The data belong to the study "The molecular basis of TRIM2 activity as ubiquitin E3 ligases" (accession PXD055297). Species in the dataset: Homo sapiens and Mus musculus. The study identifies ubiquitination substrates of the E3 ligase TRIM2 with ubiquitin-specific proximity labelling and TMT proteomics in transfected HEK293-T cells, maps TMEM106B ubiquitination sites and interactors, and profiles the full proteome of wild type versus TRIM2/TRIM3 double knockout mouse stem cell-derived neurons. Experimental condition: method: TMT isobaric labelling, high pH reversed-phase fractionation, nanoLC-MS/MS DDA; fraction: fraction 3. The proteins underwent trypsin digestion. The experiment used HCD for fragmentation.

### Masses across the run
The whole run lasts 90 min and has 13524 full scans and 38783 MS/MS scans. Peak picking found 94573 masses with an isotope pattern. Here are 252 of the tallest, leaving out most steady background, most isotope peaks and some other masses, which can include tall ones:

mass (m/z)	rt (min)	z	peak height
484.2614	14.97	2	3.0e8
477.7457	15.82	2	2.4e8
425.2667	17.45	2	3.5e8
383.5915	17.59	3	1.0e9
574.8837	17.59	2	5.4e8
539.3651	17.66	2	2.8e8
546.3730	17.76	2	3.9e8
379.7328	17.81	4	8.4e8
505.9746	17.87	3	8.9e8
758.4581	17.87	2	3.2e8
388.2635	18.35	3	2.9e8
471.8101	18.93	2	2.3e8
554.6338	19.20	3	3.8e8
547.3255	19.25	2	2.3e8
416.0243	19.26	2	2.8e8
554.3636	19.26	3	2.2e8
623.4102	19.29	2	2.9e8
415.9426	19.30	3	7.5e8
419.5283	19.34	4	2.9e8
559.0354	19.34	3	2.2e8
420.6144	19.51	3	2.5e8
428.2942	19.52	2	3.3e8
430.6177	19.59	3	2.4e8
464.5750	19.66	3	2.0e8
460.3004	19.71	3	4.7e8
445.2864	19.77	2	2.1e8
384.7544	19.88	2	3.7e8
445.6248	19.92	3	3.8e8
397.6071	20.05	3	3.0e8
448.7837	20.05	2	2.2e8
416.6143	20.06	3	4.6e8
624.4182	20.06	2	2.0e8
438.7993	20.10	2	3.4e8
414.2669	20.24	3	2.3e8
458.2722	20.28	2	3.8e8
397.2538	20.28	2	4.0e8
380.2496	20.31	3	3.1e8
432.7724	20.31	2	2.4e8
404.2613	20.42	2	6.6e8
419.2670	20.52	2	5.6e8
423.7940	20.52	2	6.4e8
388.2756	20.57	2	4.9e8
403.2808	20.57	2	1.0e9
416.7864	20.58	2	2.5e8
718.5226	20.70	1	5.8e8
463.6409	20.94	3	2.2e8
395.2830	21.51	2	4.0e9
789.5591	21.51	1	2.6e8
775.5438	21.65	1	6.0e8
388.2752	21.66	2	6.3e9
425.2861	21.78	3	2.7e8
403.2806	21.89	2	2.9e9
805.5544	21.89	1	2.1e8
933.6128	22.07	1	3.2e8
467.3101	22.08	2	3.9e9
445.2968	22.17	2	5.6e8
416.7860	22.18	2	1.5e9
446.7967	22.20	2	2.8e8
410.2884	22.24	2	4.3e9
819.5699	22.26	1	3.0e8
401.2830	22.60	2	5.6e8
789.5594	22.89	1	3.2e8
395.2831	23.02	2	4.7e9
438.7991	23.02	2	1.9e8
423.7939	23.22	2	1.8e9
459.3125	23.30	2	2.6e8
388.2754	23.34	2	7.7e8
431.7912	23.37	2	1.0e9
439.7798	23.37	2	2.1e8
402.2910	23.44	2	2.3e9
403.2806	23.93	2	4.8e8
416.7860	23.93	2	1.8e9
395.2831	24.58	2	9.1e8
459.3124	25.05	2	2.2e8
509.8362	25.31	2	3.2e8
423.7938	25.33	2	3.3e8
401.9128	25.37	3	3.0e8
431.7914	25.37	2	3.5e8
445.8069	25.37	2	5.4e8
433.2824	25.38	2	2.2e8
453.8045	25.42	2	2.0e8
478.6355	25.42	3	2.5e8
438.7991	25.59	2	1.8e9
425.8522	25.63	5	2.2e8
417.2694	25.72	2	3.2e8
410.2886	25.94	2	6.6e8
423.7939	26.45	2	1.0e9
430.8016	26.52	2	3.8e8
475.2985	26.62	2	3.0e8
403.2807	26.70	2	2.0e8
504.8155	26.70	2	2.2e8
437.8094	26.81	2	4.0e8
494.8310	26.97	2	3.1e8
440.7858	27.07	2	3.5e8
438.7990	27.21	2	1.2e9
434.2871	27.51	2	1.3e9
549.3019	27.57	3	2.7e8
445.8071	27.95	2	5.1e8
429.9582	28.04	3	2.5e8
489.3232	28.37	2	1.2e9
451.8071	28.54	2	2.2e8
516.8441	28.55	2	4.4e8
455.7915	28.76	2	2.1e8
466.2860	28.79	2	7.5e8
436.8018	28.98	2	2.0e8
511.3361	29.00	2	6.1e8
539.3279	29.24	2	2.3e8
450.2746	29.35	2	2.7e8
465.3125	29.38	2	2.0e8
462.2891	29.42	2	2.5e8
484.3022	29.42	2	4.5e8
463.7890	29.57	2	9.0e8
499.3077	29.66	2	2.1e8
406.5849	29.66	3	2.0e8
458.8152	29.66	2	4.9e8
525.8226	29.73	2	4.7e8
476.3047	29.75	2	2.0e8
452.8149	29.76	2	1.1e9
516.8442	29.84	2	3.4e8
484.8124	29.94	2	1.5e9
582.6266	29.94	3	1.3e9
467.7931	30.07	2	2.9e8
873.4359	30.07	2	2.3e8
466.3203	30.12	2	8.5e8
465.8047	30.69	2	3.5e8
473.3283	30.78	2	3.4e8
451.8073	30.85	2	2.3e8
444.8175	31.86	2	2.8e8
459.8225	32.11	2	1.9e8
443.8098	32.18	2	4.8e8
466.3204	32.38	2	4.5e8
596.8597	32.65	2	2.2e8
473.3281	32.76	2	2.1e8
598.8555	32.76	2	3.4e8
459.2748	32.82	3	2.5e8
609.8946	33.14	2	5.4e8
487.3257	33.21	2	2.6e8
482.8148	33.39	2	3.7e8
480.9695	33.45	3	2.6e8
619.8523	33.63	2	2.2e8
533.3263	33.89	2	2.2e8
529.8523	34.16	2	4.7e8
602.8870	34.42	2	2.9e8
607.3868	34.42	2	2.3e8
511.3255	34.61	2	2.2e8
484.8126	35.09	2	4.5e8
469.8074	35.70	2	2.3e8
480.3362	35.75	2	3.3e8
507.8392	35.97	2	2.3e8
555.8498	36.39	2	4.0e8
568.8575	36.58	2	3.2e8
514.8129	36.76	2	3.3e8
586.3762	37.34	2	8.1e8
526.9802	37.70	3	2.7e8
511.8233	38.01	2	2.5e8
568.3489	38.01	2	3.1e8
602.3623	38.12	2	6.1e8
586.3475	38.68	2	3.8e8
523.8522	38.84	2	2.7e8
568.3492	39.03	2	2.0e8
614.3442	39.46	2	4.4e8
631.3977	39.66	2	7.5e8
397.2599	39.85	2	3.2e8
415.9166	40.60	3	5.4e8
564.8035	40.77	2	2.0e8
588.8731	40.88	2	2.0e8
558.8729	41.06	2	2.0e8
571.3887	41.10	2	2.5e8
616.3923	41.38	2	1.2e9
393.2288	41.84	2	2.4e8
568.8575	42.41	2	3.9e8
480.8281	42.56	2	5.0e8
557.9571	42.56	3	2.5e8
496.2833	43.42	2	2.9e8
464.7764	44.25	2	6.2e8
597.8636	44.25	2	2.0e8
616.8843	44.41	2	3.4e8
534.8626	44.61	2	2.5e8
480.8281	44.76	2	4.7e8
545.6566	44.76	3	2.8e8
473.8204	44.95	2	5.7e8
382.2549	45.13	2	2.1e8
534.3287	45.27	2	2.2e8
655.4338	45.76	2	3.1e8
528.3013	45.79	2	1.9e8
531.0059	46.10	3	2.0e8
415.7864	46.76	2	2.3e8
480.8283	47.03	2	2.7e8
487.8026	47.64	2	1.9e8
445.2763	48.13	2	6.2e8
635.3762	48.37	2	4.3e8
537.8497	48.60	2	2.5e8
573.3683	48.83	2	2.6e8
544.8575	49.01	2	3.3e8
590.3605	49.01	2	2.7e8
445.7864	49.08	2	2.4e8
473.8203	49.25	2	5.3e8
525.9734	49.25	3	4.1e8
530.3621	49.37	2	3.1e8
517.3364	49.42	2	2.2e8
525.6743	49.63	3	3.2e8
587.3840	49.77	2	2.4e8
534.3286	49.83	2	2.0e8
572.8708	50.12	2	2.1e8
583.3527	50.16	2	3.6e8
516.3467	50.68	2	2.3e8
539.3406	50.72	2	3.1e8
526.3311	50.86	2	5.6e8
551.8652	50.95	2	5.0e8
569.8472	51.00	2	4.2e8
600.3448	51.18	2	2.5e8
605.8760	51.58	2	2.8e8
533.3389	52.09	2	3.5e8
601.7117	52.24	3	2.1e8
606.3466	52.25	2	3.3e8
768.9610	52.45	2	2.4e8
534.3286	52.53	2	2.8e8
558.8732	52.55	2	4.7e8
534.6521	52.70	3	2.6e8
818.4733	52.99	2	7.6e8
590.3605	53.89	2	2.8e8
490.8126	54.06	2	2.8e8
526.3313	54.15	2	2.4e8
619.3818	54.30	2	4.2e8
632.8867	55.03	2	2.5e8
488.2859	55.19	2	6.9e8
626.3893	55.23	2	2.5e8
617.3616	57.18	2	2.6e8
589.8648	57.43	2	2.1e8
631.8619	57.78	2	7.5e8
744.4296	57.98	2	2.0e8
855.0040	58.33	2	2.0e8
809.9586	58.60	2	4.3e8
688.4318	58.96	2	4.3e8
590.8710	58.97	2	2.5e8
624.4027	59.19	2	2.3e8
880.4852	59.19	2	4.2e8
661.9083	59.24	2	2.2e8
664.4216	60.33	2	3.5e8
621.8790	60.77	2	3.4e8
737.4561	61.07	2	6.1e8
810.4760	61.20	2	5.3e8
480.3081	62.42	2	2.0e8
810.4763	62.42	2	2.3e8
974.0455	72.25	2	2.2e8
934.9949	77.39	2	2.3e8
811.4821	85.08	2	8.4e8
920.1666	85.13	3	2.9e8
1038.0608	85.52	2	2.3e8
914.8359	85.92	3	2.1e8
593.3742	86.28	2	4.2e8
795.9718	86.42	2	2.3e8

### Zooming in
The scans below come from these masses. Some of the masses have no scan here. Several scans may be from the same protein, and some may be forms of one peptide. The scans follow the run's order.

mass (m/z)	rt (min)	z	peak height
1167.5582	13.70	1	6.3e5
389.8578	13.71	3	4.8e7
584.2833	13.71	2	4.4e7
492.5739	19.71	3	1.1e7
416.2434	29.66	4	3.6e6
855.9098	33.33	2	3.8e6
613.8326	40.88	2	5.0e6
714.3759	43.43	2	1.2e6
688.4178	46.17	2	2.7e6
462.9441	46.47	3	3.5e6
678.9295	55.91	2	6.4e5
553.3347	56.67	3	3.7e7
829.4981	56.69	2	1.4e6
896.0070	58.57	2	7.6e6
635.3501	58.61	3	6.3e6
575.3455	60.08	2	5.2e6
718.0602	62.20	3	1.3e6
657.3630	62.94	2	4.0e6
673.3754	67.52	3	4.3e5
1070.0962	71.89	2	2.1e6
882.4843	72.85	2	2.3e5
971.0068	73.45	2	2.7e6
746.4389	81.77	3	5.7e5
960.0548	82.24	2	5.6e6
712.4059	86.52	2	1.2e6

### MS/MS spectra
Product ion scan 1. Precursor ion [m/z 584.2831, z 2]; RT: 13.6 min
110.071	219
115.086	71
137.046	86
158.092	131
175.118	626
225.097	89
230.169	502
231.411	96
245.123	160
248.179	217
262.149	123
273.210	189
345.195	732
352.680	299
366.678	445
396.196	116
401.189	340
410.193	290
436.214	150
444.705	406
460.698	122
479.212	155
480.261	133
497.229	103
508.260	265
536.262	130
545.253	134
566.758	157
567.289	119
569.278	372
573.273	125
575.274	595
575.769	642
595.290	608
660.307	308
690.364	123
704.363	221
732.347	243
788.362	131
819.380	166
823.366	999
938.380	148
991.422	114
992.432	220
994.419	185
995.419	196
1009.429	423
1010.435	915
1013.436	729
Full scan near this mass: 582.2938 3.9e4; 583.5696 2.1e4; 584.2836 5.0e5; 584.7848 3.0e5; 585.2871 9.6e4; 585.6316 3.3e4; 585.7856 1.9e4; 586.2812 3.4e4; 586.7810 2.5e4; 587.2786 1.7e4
Candidate: [+229.1629]-DYSHSSSR (high, 99%)
From: RNA binding motif protein, X-linked-like-1 (Rbmxl1, Q91VM5)
Labelled peaks:
| m/z | ion |
|---|---|
| 823.366 | y7 |
| 345.195 | b1 |
| 575.769 | precursor-NH3 2+ |
| 175.118 | y1 |
| 595.290 | b3 |
| 575.274 | precursor-H2O 2+ |
| 230.169 | intact tag |
| 366.678 | b4 2+ |
| 444.705 | b6-H2O 2+ |
| 401.189 | b5-H2O 2+ |
| 660.307 | y6 |
| 410.193 | b5 2+ |
| 508.260 | b2 |
| 732.347 | b4 |
| 110.071 | imm. H |
| 819.380 | b5 |
| 245.123 | y2-NH3 |
| 436.214 | y4 |
| 480.261 | a2 |
| 158.092 | y1-NH3 |
| 573.273 | y5 |
| 262.149 | y2 |
| 567.289 | a3 |
| 497.229 | b7 2+ |
| 225.097 | internal-SH |

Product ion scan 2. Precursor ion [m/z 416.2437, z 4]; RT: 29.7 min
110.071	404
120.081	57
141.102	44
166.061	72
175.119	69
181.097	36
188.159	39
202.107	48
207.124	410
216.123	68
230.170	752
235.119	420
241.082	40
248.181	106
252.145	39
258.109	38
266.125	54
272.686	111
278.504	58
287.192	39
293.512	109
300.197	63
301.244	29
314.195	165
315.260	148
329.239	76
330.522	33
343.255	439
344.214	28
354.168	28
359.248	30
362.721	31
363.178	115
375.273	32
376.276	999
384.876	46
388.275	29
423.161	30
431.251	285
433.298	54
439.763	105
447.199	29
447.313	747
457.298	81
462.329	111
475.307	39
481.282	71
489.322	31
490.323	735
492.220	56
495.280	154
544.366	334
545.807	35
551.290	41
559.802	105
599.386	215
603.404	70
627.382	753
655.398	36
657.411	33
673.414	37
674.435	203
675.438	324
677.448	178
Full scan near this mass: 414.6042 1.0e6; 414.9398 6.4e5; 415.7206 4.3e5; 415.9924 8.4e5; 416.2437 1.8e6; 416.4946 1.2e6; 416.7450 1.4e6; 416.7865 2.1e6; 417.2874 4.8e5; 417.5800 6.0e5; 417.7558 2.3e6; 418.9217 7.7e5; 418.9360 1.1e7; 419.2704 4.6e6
Candidate: [+229.1629]-LFHPHQEPAK[+229.1629] (high, 99%)
From: Intersectin-1 (Itsn1, Q9Z0R4)
Labelled peaks:
| m/z | ion |
|---|---|
| 376.276 | y1 |
| 627.382 | b3 |
| 230.170 | intact tag |
| 447.313 | y2 |
| 490.323 | b2 |
| 343.255 | b1 |
| 235.119 | internal-HP |
| 207.124 | internal-HP-CO |
| 110.071 | imm. H |
| 544.366 | y3 |
| 431.251 | b5 2+ |
| 599.386 | a3 |
| 314.195 | b3 2+ |
| 495.280 | b6 2+ |
| 315.260 | a1 |
| 363.178 | internal-PHQ |
| 462.329 | a2 |
| 272.686 | y3 2+ |
| 559.802 | b7 2+ |
| 120.081 | imm. F |
| 492.220 | internal-PHQE |
| 266.125 | internal-HQ |
| 551.290 | b7-NH3 2+ |
| 258.109 | internal-QE |
| 673.414 | y4 |
| 655.398 | y4-H2O |
| 330.522 | b6 3+ |
| 362.721 | b4 2+ |
| 359.248 | y1-NH3 |

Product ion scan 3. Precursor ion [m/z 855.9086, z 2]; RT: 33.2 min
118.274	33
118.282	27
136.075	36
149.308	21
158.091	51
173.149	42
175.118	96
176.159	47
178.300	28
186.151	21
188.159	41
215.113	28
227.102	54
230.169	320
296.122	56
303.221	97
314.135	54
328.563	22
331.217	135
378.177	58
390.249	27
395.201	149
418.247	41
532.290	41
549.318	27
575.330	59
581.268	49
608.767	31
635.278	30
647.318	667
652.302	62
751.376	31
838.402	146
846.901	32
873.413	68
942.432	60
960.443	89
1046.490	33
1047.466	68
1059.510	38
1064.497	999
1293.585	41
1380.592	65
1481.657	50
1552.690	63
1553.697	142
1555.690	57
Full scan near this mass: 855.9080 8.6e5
Candidate: [+229.1629]-TSGGDPESVAGEYGR (high, 99%)
From: Eukaryotic translation initiation factor 3 subunit L (Eif3l, Q8QZY1)
Labelled peaks:
| m/z | ion |
|---|---|
| 1064.497 | y10 |
| 647.318 | b5 |
| 230.169 | intact tag |
| 395.201 | y3 |
| 838.402 | y8 |
| 331.217 | b1 |
| 303.221 | a1 |
| 175.118 | y1 |
| 960.443 | b8 |
| 1047.466 | y10-NH3 |
| 873.413 | b7 |
| 1380.592 | y14 |
| 652.302 | y6 |
| 942.432 | b8-H2O |
| 378.177 | y3-NH3 |
| 296.122 | internal-PES-H2O |
| 227.102 | internal-PE |
| 314.135 | internal-PES |
| 158.091 | y1-NH3 |
| 581.268 | y5 |
| 532.290 | b4 |
| 418.247 | b2 |
| 1059.510 | b9 |
| 136.075 | imm. Y |
| 1046.490 | y10-H2O |
| 846.901 | precursor-H2O 2+ |
| 751.376 | y7 |
| 635.278 | y6-NH3 |
| 215.113 | y2-NH3 |
| 390.249 | a2 |

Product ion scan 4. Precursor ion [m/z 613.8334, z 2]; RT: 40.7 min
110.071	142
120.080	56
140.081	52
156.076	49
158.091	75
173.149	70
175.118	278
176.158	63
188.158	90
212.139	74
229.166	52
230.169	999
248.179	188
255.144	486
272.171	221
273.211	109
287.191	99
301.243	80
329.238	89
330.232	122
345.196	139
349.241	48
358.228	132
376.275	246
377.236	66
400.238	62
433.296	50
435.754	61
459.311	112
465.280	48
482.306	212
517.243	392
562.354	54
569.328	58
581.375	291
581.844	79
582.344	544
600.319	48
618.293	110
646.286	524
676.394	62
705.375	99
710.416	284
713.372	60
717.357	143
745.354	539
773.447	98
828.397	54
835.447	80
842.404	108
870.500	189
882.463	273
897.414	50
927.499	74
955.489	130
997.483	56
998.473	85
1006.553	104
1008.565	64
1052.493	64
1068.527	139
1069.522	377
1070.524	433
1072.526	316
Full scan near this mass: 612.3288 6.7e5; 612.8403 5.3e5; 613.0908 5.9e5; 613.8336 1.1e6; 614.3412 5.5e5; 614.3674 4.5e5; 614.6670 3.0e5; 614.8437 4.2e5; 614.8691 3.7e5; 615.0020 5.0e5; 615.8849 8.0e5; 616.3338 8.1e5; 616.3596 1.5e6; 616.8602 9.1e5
Candidate: [+229.1629]-DGDEVPLPR (high, 99%)
From: Metaxin-1 (Mtx1, P47802)
Labelled peaks:
| m/z | ion |
|---|---|
| 230.169 | intact tag |
| 745.354 | b5 |
| 646.286 | b4 |
| 255.144 | y2-NH3 |
| 517.243 | b3 |
| 581.375 | y5 |
| 710.416 | y6 |
| 175.118 | y1 |
| 882.463 | y8 |
| 272.171 | y2 |
| 482.306 | y4 |
| 717.357 | a5 |
| 345.196 | b1 |
| 955.489 | b7 |
| 618.293 | a4 |
| 842.404 | b6 |
| 158.091 | y1-NH3 |
| 927.499 | a7 |
| 465.280 | y4-NH3 |

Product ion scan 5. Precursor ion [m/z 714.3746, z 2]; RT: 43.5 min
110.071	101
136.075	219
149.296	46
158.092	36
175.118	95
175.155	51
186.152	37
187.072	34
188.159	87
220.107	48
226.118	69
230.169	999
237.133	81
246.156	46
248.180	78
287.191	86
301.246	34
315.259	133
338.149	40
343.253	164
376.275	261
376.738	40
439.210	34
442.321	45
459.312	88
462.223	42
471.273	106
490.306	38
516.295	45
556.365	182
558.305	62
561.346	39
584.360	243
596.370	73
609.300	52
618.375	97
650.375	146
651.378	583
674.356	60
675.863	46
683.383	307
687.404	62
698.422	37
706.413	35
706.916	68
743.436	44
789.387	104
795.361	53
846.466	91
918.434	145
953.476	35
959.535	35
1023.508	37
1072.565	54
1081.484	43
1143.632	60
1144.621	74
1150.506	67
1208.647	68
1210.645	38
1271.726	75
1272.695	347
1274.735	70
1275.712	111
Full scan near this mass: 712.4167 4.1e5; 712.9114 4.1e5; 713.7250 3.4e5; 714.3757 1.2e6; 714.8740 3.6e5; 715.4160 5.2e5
Candidate: unknown

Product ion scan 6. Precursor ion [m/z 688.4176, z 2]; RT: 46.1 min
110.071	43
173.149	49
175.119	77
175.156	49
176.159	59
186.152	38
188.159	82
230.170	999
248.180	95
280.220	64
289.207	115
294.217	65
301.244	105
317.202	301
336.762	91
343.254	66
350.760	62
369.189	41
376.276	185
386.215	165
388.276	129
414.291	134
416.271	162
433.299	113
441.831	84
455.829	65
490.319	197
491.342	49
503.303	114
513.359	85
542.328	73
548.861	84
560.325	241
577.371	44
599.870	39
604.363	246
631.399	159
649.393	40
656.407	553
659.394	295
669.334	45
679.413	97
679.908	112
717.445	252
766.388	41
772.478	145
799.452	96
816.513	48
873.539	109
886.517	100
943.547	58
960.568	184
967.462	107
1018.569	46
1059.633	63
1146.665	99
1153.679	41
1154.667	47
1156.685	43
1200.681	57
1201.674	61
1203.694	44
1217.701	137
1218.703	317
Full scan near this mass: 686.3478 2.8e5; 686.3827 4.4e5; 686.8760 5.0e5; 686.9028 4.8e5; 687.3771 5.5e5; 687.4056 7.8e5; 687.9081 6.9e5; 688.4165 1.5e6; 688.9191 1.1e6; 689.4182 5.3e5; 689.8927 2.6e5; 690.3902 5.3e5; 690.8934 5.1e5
Candidate: [+229.1629]-SVSGVLNGGK[+229.1629] (high, 99%)
From: Isoform 3 of Fibroblast growth factor 13 (Fgf13, P70377-3) (or a close relative)
Labelled peaks:
| m/z | ion |
|---|---|
| 230.170 | intact tag |
| 317.202 | b1 |
| 659.394 | b5 |
| 717.445 | y5 |
| 604.363 | y4 |
| 560.325 | b4 |
| 490.319 | y3 |
| 376.276 | y1 |
| 960.568 | y8 |
| 416.271 | b2 |
| 631.399 | a5 |
| 772.478 | b6 |
| 388.276 | a2 |
| 289.207 | a1 |
| 503.303 | b3 |
| 433.299 | y2 |
| 679.908 | precursor-NH3 2+ |
| 873.539 | y7 |
| 886.517 | b7 |
| 679.413 | precursor-H2O 2+ |
| 1059.633 | y9 |
| 943.547 | b8 |
| 816.513 | y6 |

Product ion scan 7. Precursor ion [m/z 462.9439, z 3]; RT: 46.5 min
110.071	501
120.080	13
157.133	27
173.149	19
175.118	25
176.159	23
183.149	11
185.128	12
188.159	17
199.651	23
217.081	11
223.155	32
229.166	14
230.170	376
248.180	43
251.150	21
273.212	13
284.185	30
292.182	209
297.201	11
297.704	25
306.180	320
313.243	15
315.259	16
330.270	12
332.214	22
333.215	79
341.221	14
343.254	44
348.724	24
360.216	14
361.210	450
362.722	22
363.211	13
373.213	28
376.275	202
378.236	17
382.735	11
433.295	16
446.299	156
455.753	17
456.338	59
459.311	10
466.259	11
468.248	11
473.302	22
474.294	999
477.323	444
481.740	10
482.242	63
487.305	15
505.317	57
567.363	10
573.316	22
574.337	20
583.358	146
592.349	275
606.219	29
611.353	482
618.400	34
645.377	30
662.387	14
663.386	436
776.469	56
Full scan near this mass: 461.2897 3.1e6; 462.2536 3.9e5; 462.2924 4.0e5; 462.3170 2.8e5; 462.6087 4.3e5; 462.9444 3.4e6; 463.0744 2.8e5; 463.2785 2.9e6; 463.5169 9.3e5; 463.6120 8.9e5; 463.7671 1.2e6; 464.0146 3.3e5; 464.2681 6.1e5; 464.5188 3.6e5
Candidate: [+229.1629]-MIHIADTK[+229.1629] (high, 99%)
From: Eukaryotic translation initiation factor 3 subunit L (Eif3l, Q8QZY1)
Labelled peaks:
| m/z | ion |
|---|---|
| 474.294 | b2 |
| 110.071 | imm. H |
| 611.353 | b3 |
| 361.210 | b1 |
| 477.323 | y2 |
| 663.386 | y4 |
| 230.170 | intact tag |
| 306.180 | b3 2+ |
| 592.349 | y3 |
| 376.275 | y1 |
| 446.299 | a2 |
| 583.358 | a3 |
| 333.215 | a1 |
| 776.469 | y5 |
| 223.155 | internal-IH-CO |
| 645.377 | y4-H2O |
| 157.133 | internal-IA-CO |
| 362.722 | b4 2+ |
| 251.150 | internal-IH |
| 574.337 | y3-H2O |
| 455.753 | b6 2+ |
| 185.128 | internal-IA |
| 217.081 | internal-DT |
| 459.311 | y2-H2O |

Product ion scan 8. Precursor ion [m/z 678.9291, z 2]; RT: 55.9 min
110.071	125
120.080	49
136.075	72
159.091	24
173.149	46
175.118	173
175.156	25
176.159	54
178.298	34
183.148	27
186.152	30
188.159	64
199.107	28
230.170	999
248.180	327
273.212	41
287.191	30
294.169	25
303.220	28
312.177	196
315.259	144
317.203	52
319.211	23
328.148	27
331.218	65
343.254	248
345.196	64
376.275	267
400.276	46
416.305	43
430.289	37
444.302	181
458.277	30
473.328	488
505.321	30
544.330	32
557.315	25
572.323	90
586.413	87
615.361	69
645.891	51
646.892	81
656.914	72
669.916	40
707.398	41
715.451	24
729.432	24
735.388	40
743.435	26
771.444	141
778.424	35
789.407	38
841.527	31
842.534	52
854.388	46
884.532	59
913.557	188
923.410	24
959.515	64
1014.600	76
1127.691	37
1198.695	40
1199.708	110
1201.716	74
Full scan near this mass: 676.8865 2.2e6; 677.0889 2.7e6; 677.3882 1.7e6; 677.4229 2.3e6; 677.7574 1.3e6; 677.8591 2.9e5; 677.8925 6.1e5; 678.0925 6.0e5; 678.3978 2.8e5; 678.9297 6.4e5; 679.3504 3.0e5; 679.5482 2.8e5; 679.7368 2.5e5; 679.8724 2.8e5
Candidate: [+229.1629]-ITPTELPK[+229.1629] (high, 99%)
From: Intersectin-1 (Itsn1, Q9Z0R4)
Labelled peaks:
| m/z | ion |
|---|---|
| 230.170 | intact tag |
| 473.328 | y2 |
| 376.275 | y1 |
| 343.254 | b1 |
| 913.557 | y6 |
| 444.302 | b2 |
| 315.259 | a1 |
| 771.444 | b5 |
| 586.413 | y3 |
| 1014.600 | y7 |
| 884.532 | b6 |
| 416.305 | a2 |
| 669.916 | precursor-H2O 2+ |
| 328.148 | internal-PTE |
| 715.451 | y4 |

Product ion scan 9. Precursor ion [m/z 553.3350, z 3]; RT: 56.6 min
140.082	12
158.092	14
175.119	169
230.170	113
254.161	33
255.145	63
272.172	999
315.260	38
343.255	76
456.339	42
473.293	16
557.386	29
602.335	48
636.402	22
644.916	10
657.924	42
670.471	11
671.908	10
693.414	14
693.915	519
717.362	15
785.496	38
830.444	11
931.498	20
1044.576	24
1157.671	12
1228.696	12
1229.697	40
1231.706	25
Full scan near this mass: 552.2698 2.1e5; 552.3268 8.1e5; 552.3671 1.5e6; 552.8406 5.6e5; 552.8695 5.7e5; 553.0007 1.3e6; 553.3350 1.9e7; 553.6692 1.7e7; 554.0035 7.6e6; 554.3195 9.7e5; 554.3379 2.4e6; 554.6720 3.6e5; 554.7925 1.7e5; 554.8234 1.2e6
Candidate: [+229.1629]-LLTLDEK[+229.1629]DPR (high, 99%)
From: Small ribosomal subunit protein uS4 (Rps9, Q6ZWN5)
Labelled peaks:
| m/z | ion |
|---|---|
| 272.172 | y2 |
| 693.915 | b8 2+ |
| 175.119 | y1 |
| 230.170 | intact tag |
| 343.255 | b1 |
| 255.145 | y2-NH3 |
| 602.335 | internal-DEK[+229.1629] |
| 456.339 | b2 |
| 785.496 | b5 |
| 315.260 | a1 |
| 254.161 | y2-H2O |
| 557.386 | b3 |
| 636.402 | b7 2+ |
| 473.293 | internal-K[+229.1629]D |
| 717.362 | internal-DEK[+229.1629]D |
| 158.092 | y1-NH3 |
| 670.471 | b4 |

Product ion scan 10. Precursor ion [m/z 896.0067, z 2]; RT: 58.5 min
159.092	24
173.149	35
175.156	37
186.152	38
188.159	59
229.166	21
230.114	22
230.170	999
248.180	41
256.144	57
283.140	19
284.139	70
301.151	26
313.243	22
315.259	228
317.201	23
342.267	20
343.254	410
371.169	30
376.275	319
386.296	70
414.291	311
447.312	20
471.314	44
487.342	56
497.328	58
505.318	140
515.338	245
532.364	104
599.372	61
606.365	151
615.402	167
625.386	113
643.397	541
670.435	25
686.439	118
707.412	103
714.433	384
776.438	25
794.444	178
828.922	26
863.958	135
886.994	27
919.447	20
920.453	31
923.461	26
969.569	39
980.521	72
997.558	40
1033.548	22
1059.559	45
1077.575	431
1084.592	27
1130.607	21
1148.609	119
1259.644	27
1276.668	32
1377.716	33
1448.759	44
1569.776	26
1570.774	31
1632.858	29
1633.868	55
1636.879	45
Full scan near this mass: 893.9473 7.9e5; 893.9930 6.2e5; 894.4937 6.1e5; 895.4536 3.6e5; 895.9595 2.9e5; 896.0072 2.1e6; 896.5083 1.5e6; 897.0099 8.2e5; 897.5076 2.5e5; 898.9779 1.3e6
Candidate: [+229.1629]-LATQAPWSTTEK[+229.1629] (high, 99%)
From: Intersectin-1 (Itsn1, Q9Z0R4)
Labelled peaks:
| m/z | ion |
|---|---|
| 230.170 | intact tag |
| 643.397 | b4 |
| 1077.575 | y7 |
| 343.254 | b1 |
| 714.433 | b5 |
| 376.275 | y1 |
| 414.291 | b2 |
| 515.338 | b3 |
| 315.259 | a1 |
| 794.444 | y5 |
| 615.402 | a4 |
| 606.365 | y3 |
| 505.318 | y2 |
| 1148.609 | y8 |
| 686.439 | a5 |
| 625.386 | b4-H2O |
| 707.412 | y4 |
| 980.521 | y6 |
| 284.139 | internal-PW |
| 386.296 | a2 |
| 497.328 | b3-H2O |
| 256.144 | internal-PW-CO |
| 487.342 | a3 |
| 1059.559 | y7-H2O |
| 1448.759 | y11 |
| 997.558 | b7 |
| 969.569 | a7 |
| 1377.716 | y10 |
| 1276.668 | y9 |
| 371.169 | internal-PWS |
| 1084.592 | b8 |
| 886.994 | precursor-H2O 2+ |
| 1259.644 | y9-NH3 |
| 301.151 | internal-ATQ |
| 776.438 | y5-H2O |
| 159.092 | imm. W |
| 230.114 | internal-TQ |
| 1130.607 | y8-H2O |
| 283.140 | internal-ATQ-H2O |

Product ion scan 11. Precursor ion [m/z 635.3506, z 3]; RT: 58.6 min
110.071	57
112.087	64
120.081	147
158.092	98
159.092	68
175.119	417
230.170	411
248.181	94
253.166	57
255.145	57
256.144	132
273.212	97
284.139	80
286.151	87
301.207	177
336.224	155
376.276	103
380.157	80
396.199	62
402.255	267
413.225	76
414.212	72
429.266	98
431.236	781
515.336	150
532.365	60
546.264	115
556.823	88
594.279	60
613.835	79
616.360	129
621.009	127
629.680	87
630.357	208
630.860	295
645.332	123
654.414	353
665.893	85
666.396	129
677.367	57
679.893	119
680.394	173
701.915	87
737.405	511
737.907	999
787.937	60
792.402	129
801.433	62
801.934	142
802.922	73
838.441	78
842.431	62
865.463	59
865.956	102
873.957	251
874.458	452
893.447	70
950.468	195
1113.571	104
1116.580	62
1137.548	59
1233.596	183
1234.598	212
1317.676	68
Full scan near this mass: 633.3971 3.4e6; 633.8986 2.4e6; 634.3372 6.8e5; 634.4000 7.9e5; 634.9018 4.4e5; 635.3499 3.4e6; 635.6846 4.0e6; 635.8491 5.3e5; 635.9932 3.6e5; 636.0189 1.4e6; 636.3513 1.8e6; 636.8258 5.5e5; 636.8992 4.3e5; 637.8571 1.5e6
Candidate: [+229.1629]-ATIRPWGTFVDQQR (high, 99%)
From: Prenylated Rab acceptor protein 1 (Rabac1, Q9Z0S9)
Labelled peaks:
| m/z | ion |
|---|---|
| 431.236 | y3 |
| 737.405 | b11 2+ |
| 175.119 | y1 |
| 230.170 | intact tag |
| 654.414 | b4-NH3 |
| 630.860 | b9 2+ M+1 |
| 402.255 | b2 |
| 1234.598 | y10 M+1 |
| 630.357 | b9 2+ |
| 950.468 | y8 |
| 1233.596 | y10 |
| 301.207 | b1 |
| 680.394 | b10 2+ M+1 |
| 336.224 | b4 2+ |
| 515.336 | b3 |
| 120.081 | imm. F |
| 256.144 | internal-PW-CO |
| 792.402 | y6 |
| 645.332 | y5 |
| 679.893 | b10 2+ |
| 546.264 | y4 |
| 158.092 | y1-NH3 |
| 273.212 | a1 |
| 556.823 | b8 2+ |
| 629.680 | precursor-NH3 3+ |
| 286.151 | y2-NH3 |
| 284.139 | internal-PW |
| 413.225 | y3-H2O |
| 414.212 | y3-NH3 |
| 893.447 | y7 |
| 159.092 | imm. W |
| 112.087 | imm. R-NH3 |
| 801.433 | b12 2+ |
| 865.463 | b13 2+ |

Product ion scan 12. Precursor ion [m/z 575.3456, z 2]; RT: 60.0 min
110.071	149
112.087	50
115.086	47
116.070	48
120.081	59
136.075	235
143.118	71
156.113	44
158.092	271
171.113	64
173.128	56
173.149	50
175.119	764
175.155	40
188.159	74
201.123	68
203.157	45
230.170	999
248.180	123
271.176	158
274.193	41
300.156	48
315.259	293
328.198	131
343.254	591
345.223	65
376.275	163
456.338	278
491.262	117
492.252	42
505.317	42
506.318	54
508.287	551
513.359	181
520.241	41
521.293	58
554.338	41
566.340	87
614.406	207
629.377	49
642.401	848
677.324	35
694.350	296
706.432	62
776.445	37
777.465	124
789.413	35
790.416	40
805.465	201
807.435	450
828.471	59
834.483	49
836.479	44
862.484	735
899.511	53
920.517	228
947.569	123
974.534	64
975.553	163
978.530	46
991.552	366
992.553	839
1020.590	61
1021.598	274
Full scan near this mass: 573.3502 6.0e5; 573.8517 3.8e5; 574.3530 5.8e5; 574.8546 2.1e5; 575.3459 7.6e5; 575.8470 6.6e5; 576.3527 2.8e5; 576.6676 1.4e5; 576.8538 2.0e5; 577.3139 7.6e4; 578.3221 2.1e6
Candidate: [+229.1629]-LIGEYGLR (high, 99%)
From: Small ribosomal subunit protein uS4 (Rps9, Q6ZWN5)
Labelled peaks:
| m/z | ion |
|---|---|
| 230.170 | intact tag |
| 642.401 | b4 |
| 175.119 | y1 |
| 862.484 | b6 |
| 343.254 | b1 |
| 508.287 | y4 |
| 807.435 | y7 |
| 694.350 | y6 |
| 315.259 | a1 |
| 456.338 | b2 |
| 158.092 | y1-NH3 |
| 136.075 | imm. Y |
| 614.406 | a4 |
| 805.465 | b5 |
| 513.359 | b3 |
| 271.176 | y2-NH3 |
| 328.198 | y3-NH3 |
| 777.465 | a5 |
| 491.262 | y4-NH3 |
| 566.340 | precursor-H2O 2+ |
| 143.118 | internal-IG-CO |
| 345.223 | y3 |
| 171.113 | internal-IG |
| 112.087 | imm. R-NH3 |
| 300.156 | internal-IGE |
| 790.416 | y7-NH3 |
| 677.324 | y6-NH3 |

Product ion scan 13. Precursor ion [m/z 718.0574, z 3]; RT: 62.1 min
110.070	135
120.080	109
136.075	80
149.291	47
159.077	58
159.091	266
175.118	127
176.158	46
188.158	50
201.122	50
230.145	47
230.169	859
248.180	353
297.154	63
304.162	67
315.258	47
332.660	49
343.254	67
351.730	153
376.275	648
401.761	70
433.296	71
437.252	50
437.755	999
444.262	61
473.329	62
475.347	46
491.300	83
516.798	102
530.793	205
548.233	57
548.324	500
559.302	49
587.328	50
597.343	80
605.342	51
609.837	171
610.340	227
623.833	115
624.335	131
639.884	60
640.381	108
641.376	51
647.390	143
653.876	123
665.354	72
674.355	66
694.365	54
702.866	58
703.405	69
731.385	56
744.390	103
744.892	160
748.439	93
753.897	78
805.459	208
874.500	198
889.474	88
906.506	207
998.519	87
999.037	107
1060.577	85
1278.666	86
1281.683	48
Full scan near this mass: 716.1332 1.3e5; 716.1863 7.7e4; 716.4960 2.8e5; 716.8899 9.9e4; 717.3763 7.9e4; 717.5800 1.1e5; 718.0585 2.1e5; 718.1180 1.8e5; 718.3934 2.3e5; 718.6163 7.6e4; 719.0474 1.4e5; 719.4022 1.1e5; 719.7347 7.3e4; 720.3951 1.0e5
Candidate: [+229.1629]-K[+229.1629]DGDWWTGTVGDK[+229.1629] (high, 99%)
From: Intersectin-1 (Itsn1, Q9Z0R4)
Labelled peaks:
| m/z | ion |
|---|---|
| 437.755 | b4 2+ |
| 230.169 | intact tag |
| 376.275 | y1 |
| 548.324 | y3 |
| 159.091 | imm. W |
| 805.459 | y6 |
| 906.506 | y7 |
| 530.793 | b5 2+ |
| 874.500 | b4 |
| 744.892 | b9-H2O 2+ M+1 |
| 351.730 | b2 2+ |
| 647.390 | y4 |
| 624.335 | b6 2+ M+1 |
| 623.833 | b6 2+ |
| 744.390 | b9-H2O 2+ |
| 748.439 | y5 |
| 889.474 | y7-NH3 |
| 1278.666 | y9 |
| 1060.577 | b5 |
| 491.300 | y2 |
| 665.354 | b7-H2O 2+ |
| 674.355 | b7 2+ |
| 159.077 | internal-TG |
| 702.866 | b8 2+ |
| 201.122 | internal-TV |

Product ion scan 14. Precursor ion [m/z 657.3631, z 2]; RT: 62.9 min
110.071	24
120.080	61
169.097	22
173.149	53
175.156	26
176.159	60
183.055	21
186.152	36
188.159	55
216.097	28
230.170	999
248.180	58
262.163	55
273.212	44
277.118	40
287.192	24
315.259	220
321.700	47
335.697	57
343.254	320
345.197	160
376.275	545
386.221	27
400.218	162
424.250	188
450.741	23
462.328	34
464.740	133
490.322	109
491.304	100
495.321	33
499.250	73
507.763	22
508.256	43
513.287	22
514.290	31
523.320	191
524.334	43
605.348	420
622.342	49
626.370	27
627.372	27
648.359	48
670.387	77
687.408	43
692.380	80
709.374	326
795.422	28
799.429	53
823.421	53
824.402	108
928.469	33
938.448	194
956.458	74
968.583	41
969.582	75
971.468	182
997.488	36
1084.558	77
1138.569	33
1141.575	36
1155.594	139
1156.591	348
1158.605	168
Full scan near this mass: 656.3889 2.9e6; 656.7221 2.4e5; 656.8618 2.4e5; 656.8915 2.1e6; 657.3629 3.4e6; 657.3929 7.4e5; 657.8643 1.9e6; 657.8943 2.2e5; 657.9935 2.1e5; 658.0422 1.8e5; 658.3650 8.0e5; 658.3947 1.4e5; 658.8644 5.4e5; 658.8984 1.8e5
Candidate: [+229.1629]-LFDSMDK[+229.1629] (high, 99%)
From: Ubiquitin carboxyl-terminal hydrolase 14 (Usp14, Q9JMA1)
Labelled peaks:
| m/z | ion |
|---|---|
| 230.170 | intact tag |
| 376.275 | y1 |
| 605.348 | b3 |
| 709.374 | y4 |
| 343.254 | b1 |
| 315.259 | a1 |
| 938.448 | b6 |
| 971.468 | y6 |
| 490.322 | b2 |
| 824.402 | y5 |
| 491.304 | y2 |
| 692.380 | b4 |
| 120.080 | imm. F |
| 823.421 | b5 |
| 622.342 | y3 |
| 648.359 | precursor-H2O 2+ |
| 462.328 | a2 |
| 795.422 | a5 |

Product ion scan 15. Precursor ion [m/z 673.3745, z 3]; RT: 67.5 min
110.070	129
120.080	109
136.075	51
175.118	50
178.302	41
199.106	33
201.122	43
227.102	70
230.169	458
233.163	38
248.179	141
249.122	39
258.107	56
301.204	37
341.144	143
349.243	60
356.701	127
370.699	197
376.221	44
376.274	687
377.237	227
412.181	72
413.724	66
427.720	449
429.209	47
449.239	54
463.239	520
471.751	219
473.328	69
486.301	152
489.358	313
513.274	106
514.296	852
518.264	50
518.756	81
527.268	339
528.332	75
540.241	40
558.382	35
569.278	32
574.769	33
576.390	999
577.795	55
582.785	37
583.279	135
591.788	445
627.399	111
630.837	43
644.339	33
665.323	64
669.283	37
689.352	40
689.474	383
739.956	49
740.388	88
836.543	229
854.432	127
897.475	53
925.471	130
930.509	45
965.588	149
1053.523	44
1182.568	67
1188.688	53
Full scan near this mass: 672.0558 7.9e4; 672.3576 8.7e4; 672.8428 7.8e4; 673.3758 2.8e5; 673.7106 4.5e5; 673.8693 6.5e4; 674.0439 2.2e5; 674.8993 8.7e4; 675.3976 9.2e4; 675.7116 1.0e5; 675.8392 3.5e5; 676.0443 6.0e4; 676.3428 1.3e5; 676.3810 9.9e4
Candidate: [+229.1629]-FHPENAQEFISIK[+229.1629] (high, 99%)
From: Zinc finger and BTB domain-containing protein 41 (Zbtb41, Q811F1)
Labelled peaks:
| m/z | ion |
|---|---|
| 576.390 | y3 |
| 514.296 | b2 |
| 376.274 | y1 |
| 463.239 | b6 2+ |
| 230.169 | intact tag |
| 427.720 | b5 2+ |
| 591.788 | b8 2+ |
| 689.474 | y4 |
| 527.268 | b7 2+ |
| 489.358 | y2 |
| 836.543 | y5 |
| 377.237 | b1 |
| 370.699 | b4 2+ |
| 486.301 | a2 |
| 965.588 | y6 |
| 341.144 | internal-PEN |
| 583.279 | b8-NH3 2+ |
| 925.471 | b6 |
| 110.070 | imm. H |
| 854.432 | b5 |
| 120.080 | imm. F |
| 740.388 | b4 |
| 518.756 | b7-NH3 2+ |
| 412.181 | internal-PENA |
| 227.102 | internal-PE |
| 1182.568 | b8 |
| 665.323 | b9 2+ |
| 349.243 | a1 |
| 258.107 | internal-QE |
| 897.475 | a6 |
| 518.264 | b7-H2O 2+ |
| 1053.523 | b7 |
| 201.122 | internal-IS |
| 540.241 | internal-PENAQ |
| 582.785 | b8-H2O 2+ |
| 669.283 | internal-PENAQE |
| 558.382 | y3-H2O |
| 199.106 | internal-PE-CO |

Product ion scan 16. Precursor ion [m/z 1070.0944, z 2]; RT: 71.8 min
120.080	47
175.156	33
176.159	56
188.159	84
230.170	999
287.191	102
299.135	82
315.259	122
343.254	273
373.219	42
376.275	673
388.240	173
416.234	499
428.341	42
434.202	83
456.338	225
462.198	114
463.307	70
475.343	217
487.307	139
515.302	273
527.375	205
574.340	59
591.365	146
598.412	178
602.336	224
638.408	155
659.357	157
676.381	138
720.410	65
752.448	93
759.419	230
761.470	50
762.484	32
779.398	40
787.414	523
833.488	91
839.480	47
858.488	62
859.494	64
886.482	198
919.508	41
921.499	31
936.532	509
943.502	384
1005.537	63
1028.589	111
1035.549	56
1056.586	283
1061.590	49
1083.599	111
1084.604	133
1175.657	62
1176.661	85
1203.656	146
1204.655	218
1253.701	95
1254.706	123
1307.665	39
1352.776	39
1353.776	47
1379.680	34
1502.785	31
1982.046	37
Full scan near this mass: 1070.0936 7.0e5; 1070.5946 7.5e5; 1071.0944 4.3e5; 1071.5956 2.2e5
Candidate: [+229.1629]-GEVSGQVGLFPSNYVK[+229.1629] (high, 99%)
From: Intersectin-1 (Itsn1, Q9Z0R4)
Labelled peaks:
| m/z | ion |
|---|---|
| 230.170 | intact tag |
| 376.275 | y1 |
| 787.414 | b6 |
| 936.532 | y6 |
| 416.234 | b2 |
| 943.502 | b8 |
| 1056.586 | b9 |
| 515.302 | b3 |
| 759.419 | a6 |
| 602.336 | b4 |
| 475.343 | y2 |
| 886.482 | b7 |
| 388.240 | a2 |
| 659.357 | b5 |
| 638.408 | y3 |
| 1203.656 | b10 |
| 487.307 | a3 |
| 1084.604 | y7 M+1 |
| 1254.706 | y9 M+1 |
| 462.198 | internal-PSNY |
| 1028.589 | a9 |
| 1083.599 | y7 |
| 287.191 | b1 |
| 1253.701 | y9 |
| 752.448 | y4 |
| 1176.661 | a10 M+1 |
| 299.135 | internal-PSN |
| 859.494 | a7 M+1 |
| 858.488 | a7 |
| 1175.657 | a10 |
| 574.340 | a4 |
| 1061.590 | precursor-NH3 2+ |
| 120.080 | imm. F |
| 1353.776 | y10 M+1 |
| 839.480 | y5 |
| 919.508 | y6-NH3 |
| 1352.776 | y10 |
Likely co-fragmented peptide: [+229.1629]-LIAAYC[+57.0215]NVGDIEGASK[+229.1629] (2+), giving b2 456.338, y2 463.307, b3 527.375, y4 591.365, b4 598.412, y5 720.410, b5 761.470, y6 833.488, b6 921.499, y8 1005.537, b7 1035.549

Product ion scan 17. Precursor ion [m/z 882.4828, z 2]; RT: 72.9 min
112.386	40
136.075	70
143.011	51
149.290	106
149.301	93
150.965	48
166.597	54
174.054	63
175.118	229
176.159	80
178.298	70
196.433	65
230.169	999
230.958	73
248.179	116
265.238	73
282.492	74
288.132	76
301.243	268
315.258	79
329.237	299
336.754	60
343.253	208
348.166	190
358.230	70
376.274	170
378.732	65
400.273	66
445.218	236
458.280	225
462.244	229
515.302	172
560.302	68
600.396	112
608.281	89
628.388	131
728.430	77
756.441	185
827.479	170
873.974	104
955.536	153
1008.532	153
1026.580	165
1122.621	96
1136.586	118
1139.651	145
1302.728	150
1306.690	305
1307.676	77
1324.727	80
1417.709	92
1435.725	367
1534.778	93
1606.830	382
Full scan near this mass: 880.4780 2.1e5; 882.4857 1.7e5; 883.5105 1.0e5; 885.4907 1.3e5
Candidate: [+229.1629]-VEGLQAQALYPW[+3.9949]R (fairly high, 90%)
From: Intersectin-1 (Itsn1, Q9Z0R4)
Labelled peaks:
| m/z | ion |
|---|---|
| 230.169 | intact tag |
| 1435.725 | y12 |
| 1306.690 | y11 |
| 329.237 | b1 |
| 301.243 | a1 |
| 445.218 | y3-NH3 |
| 175.118 | y1 |
| 462.244 | y3 |
| 458.280 | b2 |
| 348.166 | y2-NH3 |
| 756.441 | b5 |
| 515.302 | b3 |
| 827.479 | b6 |
| 1026.580 | b8 |
| 955.536 | b7 |
| 1008.532 | y8 |
| 1302.728 | b10 |
| 1139.651 | b9 |
| 628.388 | b4 |
| 1136.586 | y9 |
| 873.974 | precursor-NH3 2+ |
| 1122.621 | b9-NH3 |
| 1417.709 | y12-H2O |
| 608.281 | y4-NH3 |
| 288.132 | internal-PW[+3.9949] |
| 136.075 | imm. Y |

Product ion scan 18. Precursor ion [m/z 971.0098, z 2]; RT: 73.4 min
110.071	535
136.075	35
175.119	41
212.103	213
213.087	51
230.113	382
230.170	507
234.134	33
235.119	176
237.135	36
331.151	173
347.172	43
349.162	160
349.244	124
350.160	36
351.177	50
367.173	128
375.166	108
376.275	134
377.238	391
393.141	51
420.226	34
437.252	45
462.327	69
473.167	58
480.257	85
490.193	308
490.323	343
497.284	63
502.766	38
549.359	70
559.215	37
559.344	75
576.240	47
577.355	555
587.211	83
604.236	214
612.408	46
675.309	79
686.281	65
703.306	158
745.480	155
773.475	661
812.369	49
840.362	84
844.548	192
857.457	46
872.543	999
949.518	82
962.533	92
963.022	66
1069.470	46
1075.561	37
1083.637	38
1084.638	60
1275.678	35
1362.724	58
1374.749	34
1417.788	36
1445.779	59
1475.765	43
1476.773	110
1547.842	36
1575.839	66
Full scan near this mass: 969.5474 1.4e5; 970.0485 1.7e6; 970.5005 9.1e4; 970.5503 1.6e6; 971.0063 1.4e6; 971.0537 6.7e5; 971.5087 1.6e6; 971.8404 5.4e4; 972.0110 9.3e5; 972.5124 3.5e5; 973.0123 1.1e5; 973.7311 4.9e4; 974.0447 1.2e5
Candidate: [+229.1629]-FLSPVVPNYDNVHPN (high, 99%)
From: Eukaryotic translation initiation factor 3 subunit L (Eif3l, Q8QZY1)
Labelled peaks:
| m/z | ion |
|---|---|
| 872.543 | b6 |
| 773.475 | b5 |
| 577.355 | b3 |
| 110.071 | imm. H |
| 230.170 | intact tag |
| 377.238 | b1 |
| 230.113 | y2 |
| 490.323 | b2 |
| 490.193 | internal-PNYD |
| 604.236 | internal-PNYDN |
| 212.103 | y2-H2O |
| 844.548 | a6 |
| 235.119 | internal-HP |
| 349.162 | y3-H2O |
| 703.306 | internal-PNYDNV |
| 745.480 | a5 |
| 367.173 | y3 |
| 349.244 | a1 |
| 375.166 | internal-PNY |
| 840.362 | y7-H2O |
| 559.344 | b3-H2O |
| 549.359 | a3 |
| 462.327 | a2 |
| 213.087 | y2-NH3 |
| 393.141 | internal-NYD |
| 351.177 | internal-NVH |
| 1069.470 | y9 |
| 1475.765 | b11 |
| 1083.637 | b8 |
| 237.135 | internal-VH |
| 136.075 | imm. Y |

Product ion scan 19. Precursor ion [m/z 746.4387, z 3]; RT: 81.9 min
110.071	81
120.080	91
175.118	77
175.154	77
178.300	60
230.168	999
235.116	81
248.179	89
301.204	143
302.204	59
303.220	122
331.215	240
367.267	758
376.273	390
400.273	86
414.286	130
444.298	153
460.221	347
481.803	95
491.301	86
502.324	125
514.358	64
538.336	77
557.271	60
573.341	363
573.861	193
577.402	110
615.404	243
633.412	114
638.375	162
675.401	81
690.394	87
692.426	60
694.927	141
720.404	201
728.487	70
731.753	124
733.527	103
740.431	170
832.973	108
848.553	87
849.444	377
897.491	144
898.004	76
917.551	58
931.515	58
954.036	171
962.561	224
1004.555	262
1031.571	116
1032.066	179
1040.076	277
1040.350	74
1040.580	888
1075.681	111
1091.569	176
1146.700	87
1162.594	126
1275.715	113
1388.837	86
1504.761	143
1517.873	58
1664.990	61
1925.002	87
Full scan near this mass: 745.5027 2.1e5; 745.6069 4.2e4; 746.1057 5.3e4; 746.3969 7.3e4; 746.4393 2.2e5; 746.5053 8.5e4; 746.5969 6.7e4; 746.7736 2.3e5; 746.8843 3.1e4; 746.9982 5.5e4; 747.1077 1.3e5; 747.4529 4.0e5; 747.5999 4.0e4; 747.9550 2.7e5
Candidate: [+229.1629]-TLEFELEALNDK[+229.1629]K[+229.1629] (high, 99%)
From: Intersectin-1 (Itsn1, Q9Z0R4)
Labelled peaks:
| m/z | ion |
|---|---|
| 230.168 | intact tag |
| 367.267 | y2 2+ |
| 376.273 | y1 |
| 849.444 | b5 |
| 573.341 | b3 |
| 331.215 | b1 |
| 720.404 | b4 |
| 573.861 | y6 2+ |
| 1091.569 | b7 |
| 954.036 | y12 2+ |
| 740.431 | precursor-H2O 3+ |
| 638.375 | y7 2+ |
| 444.298 | b2 |
| 897.491 | y11 2+ |
| 1504.761 | b11 |
| 694.927 | y8 2+ |
| 1162.594 | b8 |
| 303.220 | a1 |
| 1275.715 | b9 |
| 1075.681 | y5 |
| 832.973 | y10 2+ |
| 733.527 | y2 |
| 481.803 | y4 2+ |
| 120.080 | imm. F |
| 1146.700 | y6 |
| 848.553 | y3 |
| 1388.837 | y8 |
| 538.336 | y5 2+ |
| 931.515 | b12 2+ |
| 1517.873 | y9 |

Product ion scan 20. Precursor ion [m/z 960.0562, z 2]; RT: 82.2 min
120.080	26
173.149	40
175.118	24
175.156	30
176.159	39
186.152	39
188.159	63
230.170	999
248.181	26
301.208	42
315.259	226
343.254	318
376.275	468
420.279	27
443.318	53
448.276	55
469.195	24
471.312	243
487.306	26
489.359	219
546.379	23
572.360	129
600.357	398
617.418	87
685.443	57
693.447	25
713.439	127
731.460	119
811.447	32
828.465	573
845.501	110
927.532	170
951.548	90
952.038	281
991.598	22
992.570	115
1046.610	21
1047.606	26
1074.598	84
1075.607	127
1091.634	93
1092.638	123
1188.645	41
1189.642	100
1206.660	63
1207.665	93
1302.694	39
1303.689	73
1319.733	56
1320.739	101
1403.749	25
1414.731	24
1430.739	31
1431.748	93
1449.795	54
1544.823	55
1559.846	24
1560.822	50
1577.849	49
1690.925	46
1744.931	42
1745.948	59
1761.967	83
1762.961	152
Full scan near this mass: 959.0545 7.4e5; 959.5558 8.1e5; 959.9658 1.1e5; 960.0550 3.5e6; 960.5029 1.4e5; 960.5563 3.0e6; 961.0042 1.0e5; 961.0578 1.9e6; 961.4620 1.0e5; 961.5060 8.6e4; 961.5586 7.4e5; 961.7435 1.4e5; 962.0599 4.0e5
Candidate: [+229.1629]-LQEIDVFNNQLK[+229.1629] (high, 99%)
From: Intersectin-1 (Itsn1, Q9Z0R4)
Labelled peaks:
| m/z | ion |
|---|---|
| 230.170 | intact tag |
| 828.465 | b5 |
| 376.275 | y1 |
| 600.357 | b3 |
| 343.254 | b1 |
| 471.312 | b2 |
| 315.259 | a1 |
| 489.359 | y2 |
| 927.532 | b6 |
| 572.360 | a3 |
| 713.439 | b4 |
| 1092.638 | y7 M+1 |
| 731.460 | y4 |
| 992.570 | y6 |
| 845.501 | y5 |
| 1189.642 | y8-NH3 |
| 1091.634 | y7 |
| 1207.665 | y8 M+1 |
| 951.548 | precursor-NH3 2+ |
| 617.418 | y3 |
| 1074.598 | b7 |
| 1206.660 | y8 |
| 685.443 | a4 |
| 443.318 | a2 |
| 1188.645 | b8 |
| 1302.694 | b9 |
| 1430.739 | b10 |
| 1047.606 | a7 M+1 |
| 120.080 | imm. F |
| 1046.610 | a7 |

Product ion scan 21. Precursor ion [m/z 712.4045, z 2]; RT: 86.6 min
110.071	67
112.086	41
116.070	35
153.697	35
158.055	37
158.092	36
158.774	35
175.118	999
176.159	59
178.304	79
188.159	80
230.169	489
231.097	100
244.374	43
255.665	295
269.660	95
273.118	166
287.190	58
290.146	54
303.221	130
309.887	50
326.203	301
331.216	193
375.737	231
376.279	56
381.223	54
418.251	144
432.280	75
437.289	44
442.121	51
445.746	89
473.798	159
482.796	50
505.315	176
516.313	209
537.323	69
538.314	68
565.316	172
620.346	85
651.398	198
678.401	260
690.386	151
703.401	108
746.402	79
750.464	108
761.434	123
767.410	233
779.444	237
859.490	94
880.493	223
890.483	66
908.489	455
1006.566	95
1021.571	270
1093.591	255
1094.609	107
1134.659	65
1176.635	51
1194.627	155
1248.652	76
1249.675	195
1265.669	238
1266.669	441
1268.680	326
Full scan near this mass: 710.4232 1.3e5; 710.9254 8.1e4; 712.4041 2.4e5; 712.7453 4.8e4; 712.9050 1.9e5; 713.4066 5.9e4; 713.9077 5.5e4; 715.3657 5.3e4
Candidate: [+229.1629]-TSFLTELIDR (high, 99%)
From: Serine/threonine-protein kinase 25 (Stk25, Q9Z2W1)
Labelled peaks:
| m/z | ion |
|---|---|
| 175.118 | y1 |
| 230.169 | intact tag |
| 908.489 | b6 |
| 1021.571 | b7 |
| 678.401 | b4 |
| 1093.591 | y9 |
| 779.444 | b5 |
| 880.493 | a6 |
| 516.313 | y4 |
| 1249.675 | b9 |
| 331.216 | b1 |
| 565.316 | b3 |
| 273.118 | y2-NH3 |
| 418.251 | b2 |
| 303.221 | a1 |
| 761.434 | b5-H2O |
| 703.401 | precursor-H2O 2+ |
| 231.097 | internal-TE |
| 1006.566 | y8 |
| 859.490 | y7 |
| 746.402 | y6 |
| 537.323 | a3 |
| 890.483 | b6-H2O |
| 1134.659 | b8 |
| 290.146 | y2 |
| 112.086 | imm. R-NH3 |
| 158.092 | y1-NH3 |

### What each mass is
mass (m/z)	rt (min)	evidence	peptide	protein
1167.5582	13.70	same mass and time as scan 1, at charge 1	[+229.1629]-DYSHSSSR	Rbmxl1
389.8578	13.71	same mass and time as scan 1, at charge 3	[+229.1629]-DYSHSSSR	Rbmxl1
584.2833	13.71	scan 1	[+229.1629]-DYSHSSSR	Rbmxl1
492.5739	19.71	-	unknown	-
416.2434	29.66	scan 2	[+229.1629]-LFHPHQEPAK[+229.1629]	Itsn1
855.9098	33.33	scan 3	[+229.1629]-TSGGDPESVAGEYGR	Eif3l
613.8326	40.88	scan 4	[+229.1629]-DGDEVPLPR	Mtx1
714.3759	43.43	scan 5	unknown	-
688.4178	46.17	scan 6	[+229.1629]-SVSGVLNGGK[+229.1629]	Fgf13 (or a close relative)
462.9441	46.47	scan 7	[+229.1629]-MIHIADTK[+229.1629]	Eif3l
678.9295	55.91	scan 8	[+229.1629]-ITPTELPK[+229.1629]	Itsn1
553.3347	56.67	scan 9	[+229.1629]-LLTLDEK[+229.1629]DPR	Rps9
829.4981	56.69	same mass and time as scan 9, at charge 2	[+229.1629]-LLTLDEK[+229.1629]DPR	Rps9
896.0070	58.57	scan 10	[+229.1629]-LATQAPWSTTEK[+229.1629]	Itsn1
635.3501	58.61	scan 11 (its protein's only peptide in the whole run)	[+229.1629]-ATIRPWGTFVDQQR	Rabac1 (rests on one peptide)
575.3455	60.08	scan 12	[+229.1629]-LIGEYGLR	Rps9
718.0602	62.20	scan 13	[+229.1629]-K[+229.1629]DGDWWTGTVGDK[+229.1629]	Itsn1
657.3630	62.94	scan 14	[+229.1629]-LFDSMDK[+229.1629]	Usp14
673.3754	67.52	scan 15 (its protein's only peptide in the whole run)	[+229.1629]-FHPENAQEFISIK[+229.1629]	Zbtb41 (rests on one peptide)
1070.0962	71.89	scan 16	[+229.1629]-GEVSGQVGLFPSNYVK[+229.1629]	Itsn1
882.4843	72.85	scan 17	[+229.1629]-VEGLQAQALYPW[+3.9949]R	Itsn1
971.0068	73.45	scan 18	[+229.1629]-FLSPVVPNYDNVHPN	Eif3l
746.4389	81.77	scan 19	[+229.1629]-TLEFELEALNDK[+229.1629]K[+229.1629]	Itsn1
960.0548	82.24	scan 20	[+229.1629]-LQEIDVFNNQLK[+229.1629]	Itsn1
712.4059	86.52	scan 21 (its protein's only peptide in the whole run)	[+229.1629]-TSFLTELIDR	Stk25 (rests on one peptide)

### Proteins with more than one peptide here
- Scans 2, 8, 10, 13, 16, 17, 19 and 20: 8 peptides of Intersectin-1 (Itsn1, Q9Z0R4). These scans cover residues 476-488, 596-607, 706-727, 906-918, 1027-1039, 1136-1143 and 1188-1203 of its 1714 residues.
- Scans 3, 7 and 18: 3 peptides of Eukaryotic translation initiation factor 3 subunit L (Eif3l, Q8QZY1). These scans cover residues 248-262, 420-434 and 527-534 of its 564 residues.
- Scans 9 and 12: 2 peptides of Small ribosomal subunit protein uS4 (Rps9, Q6ZWN5). These scans cover residues 31-38 and 60-69 of its 194 residues.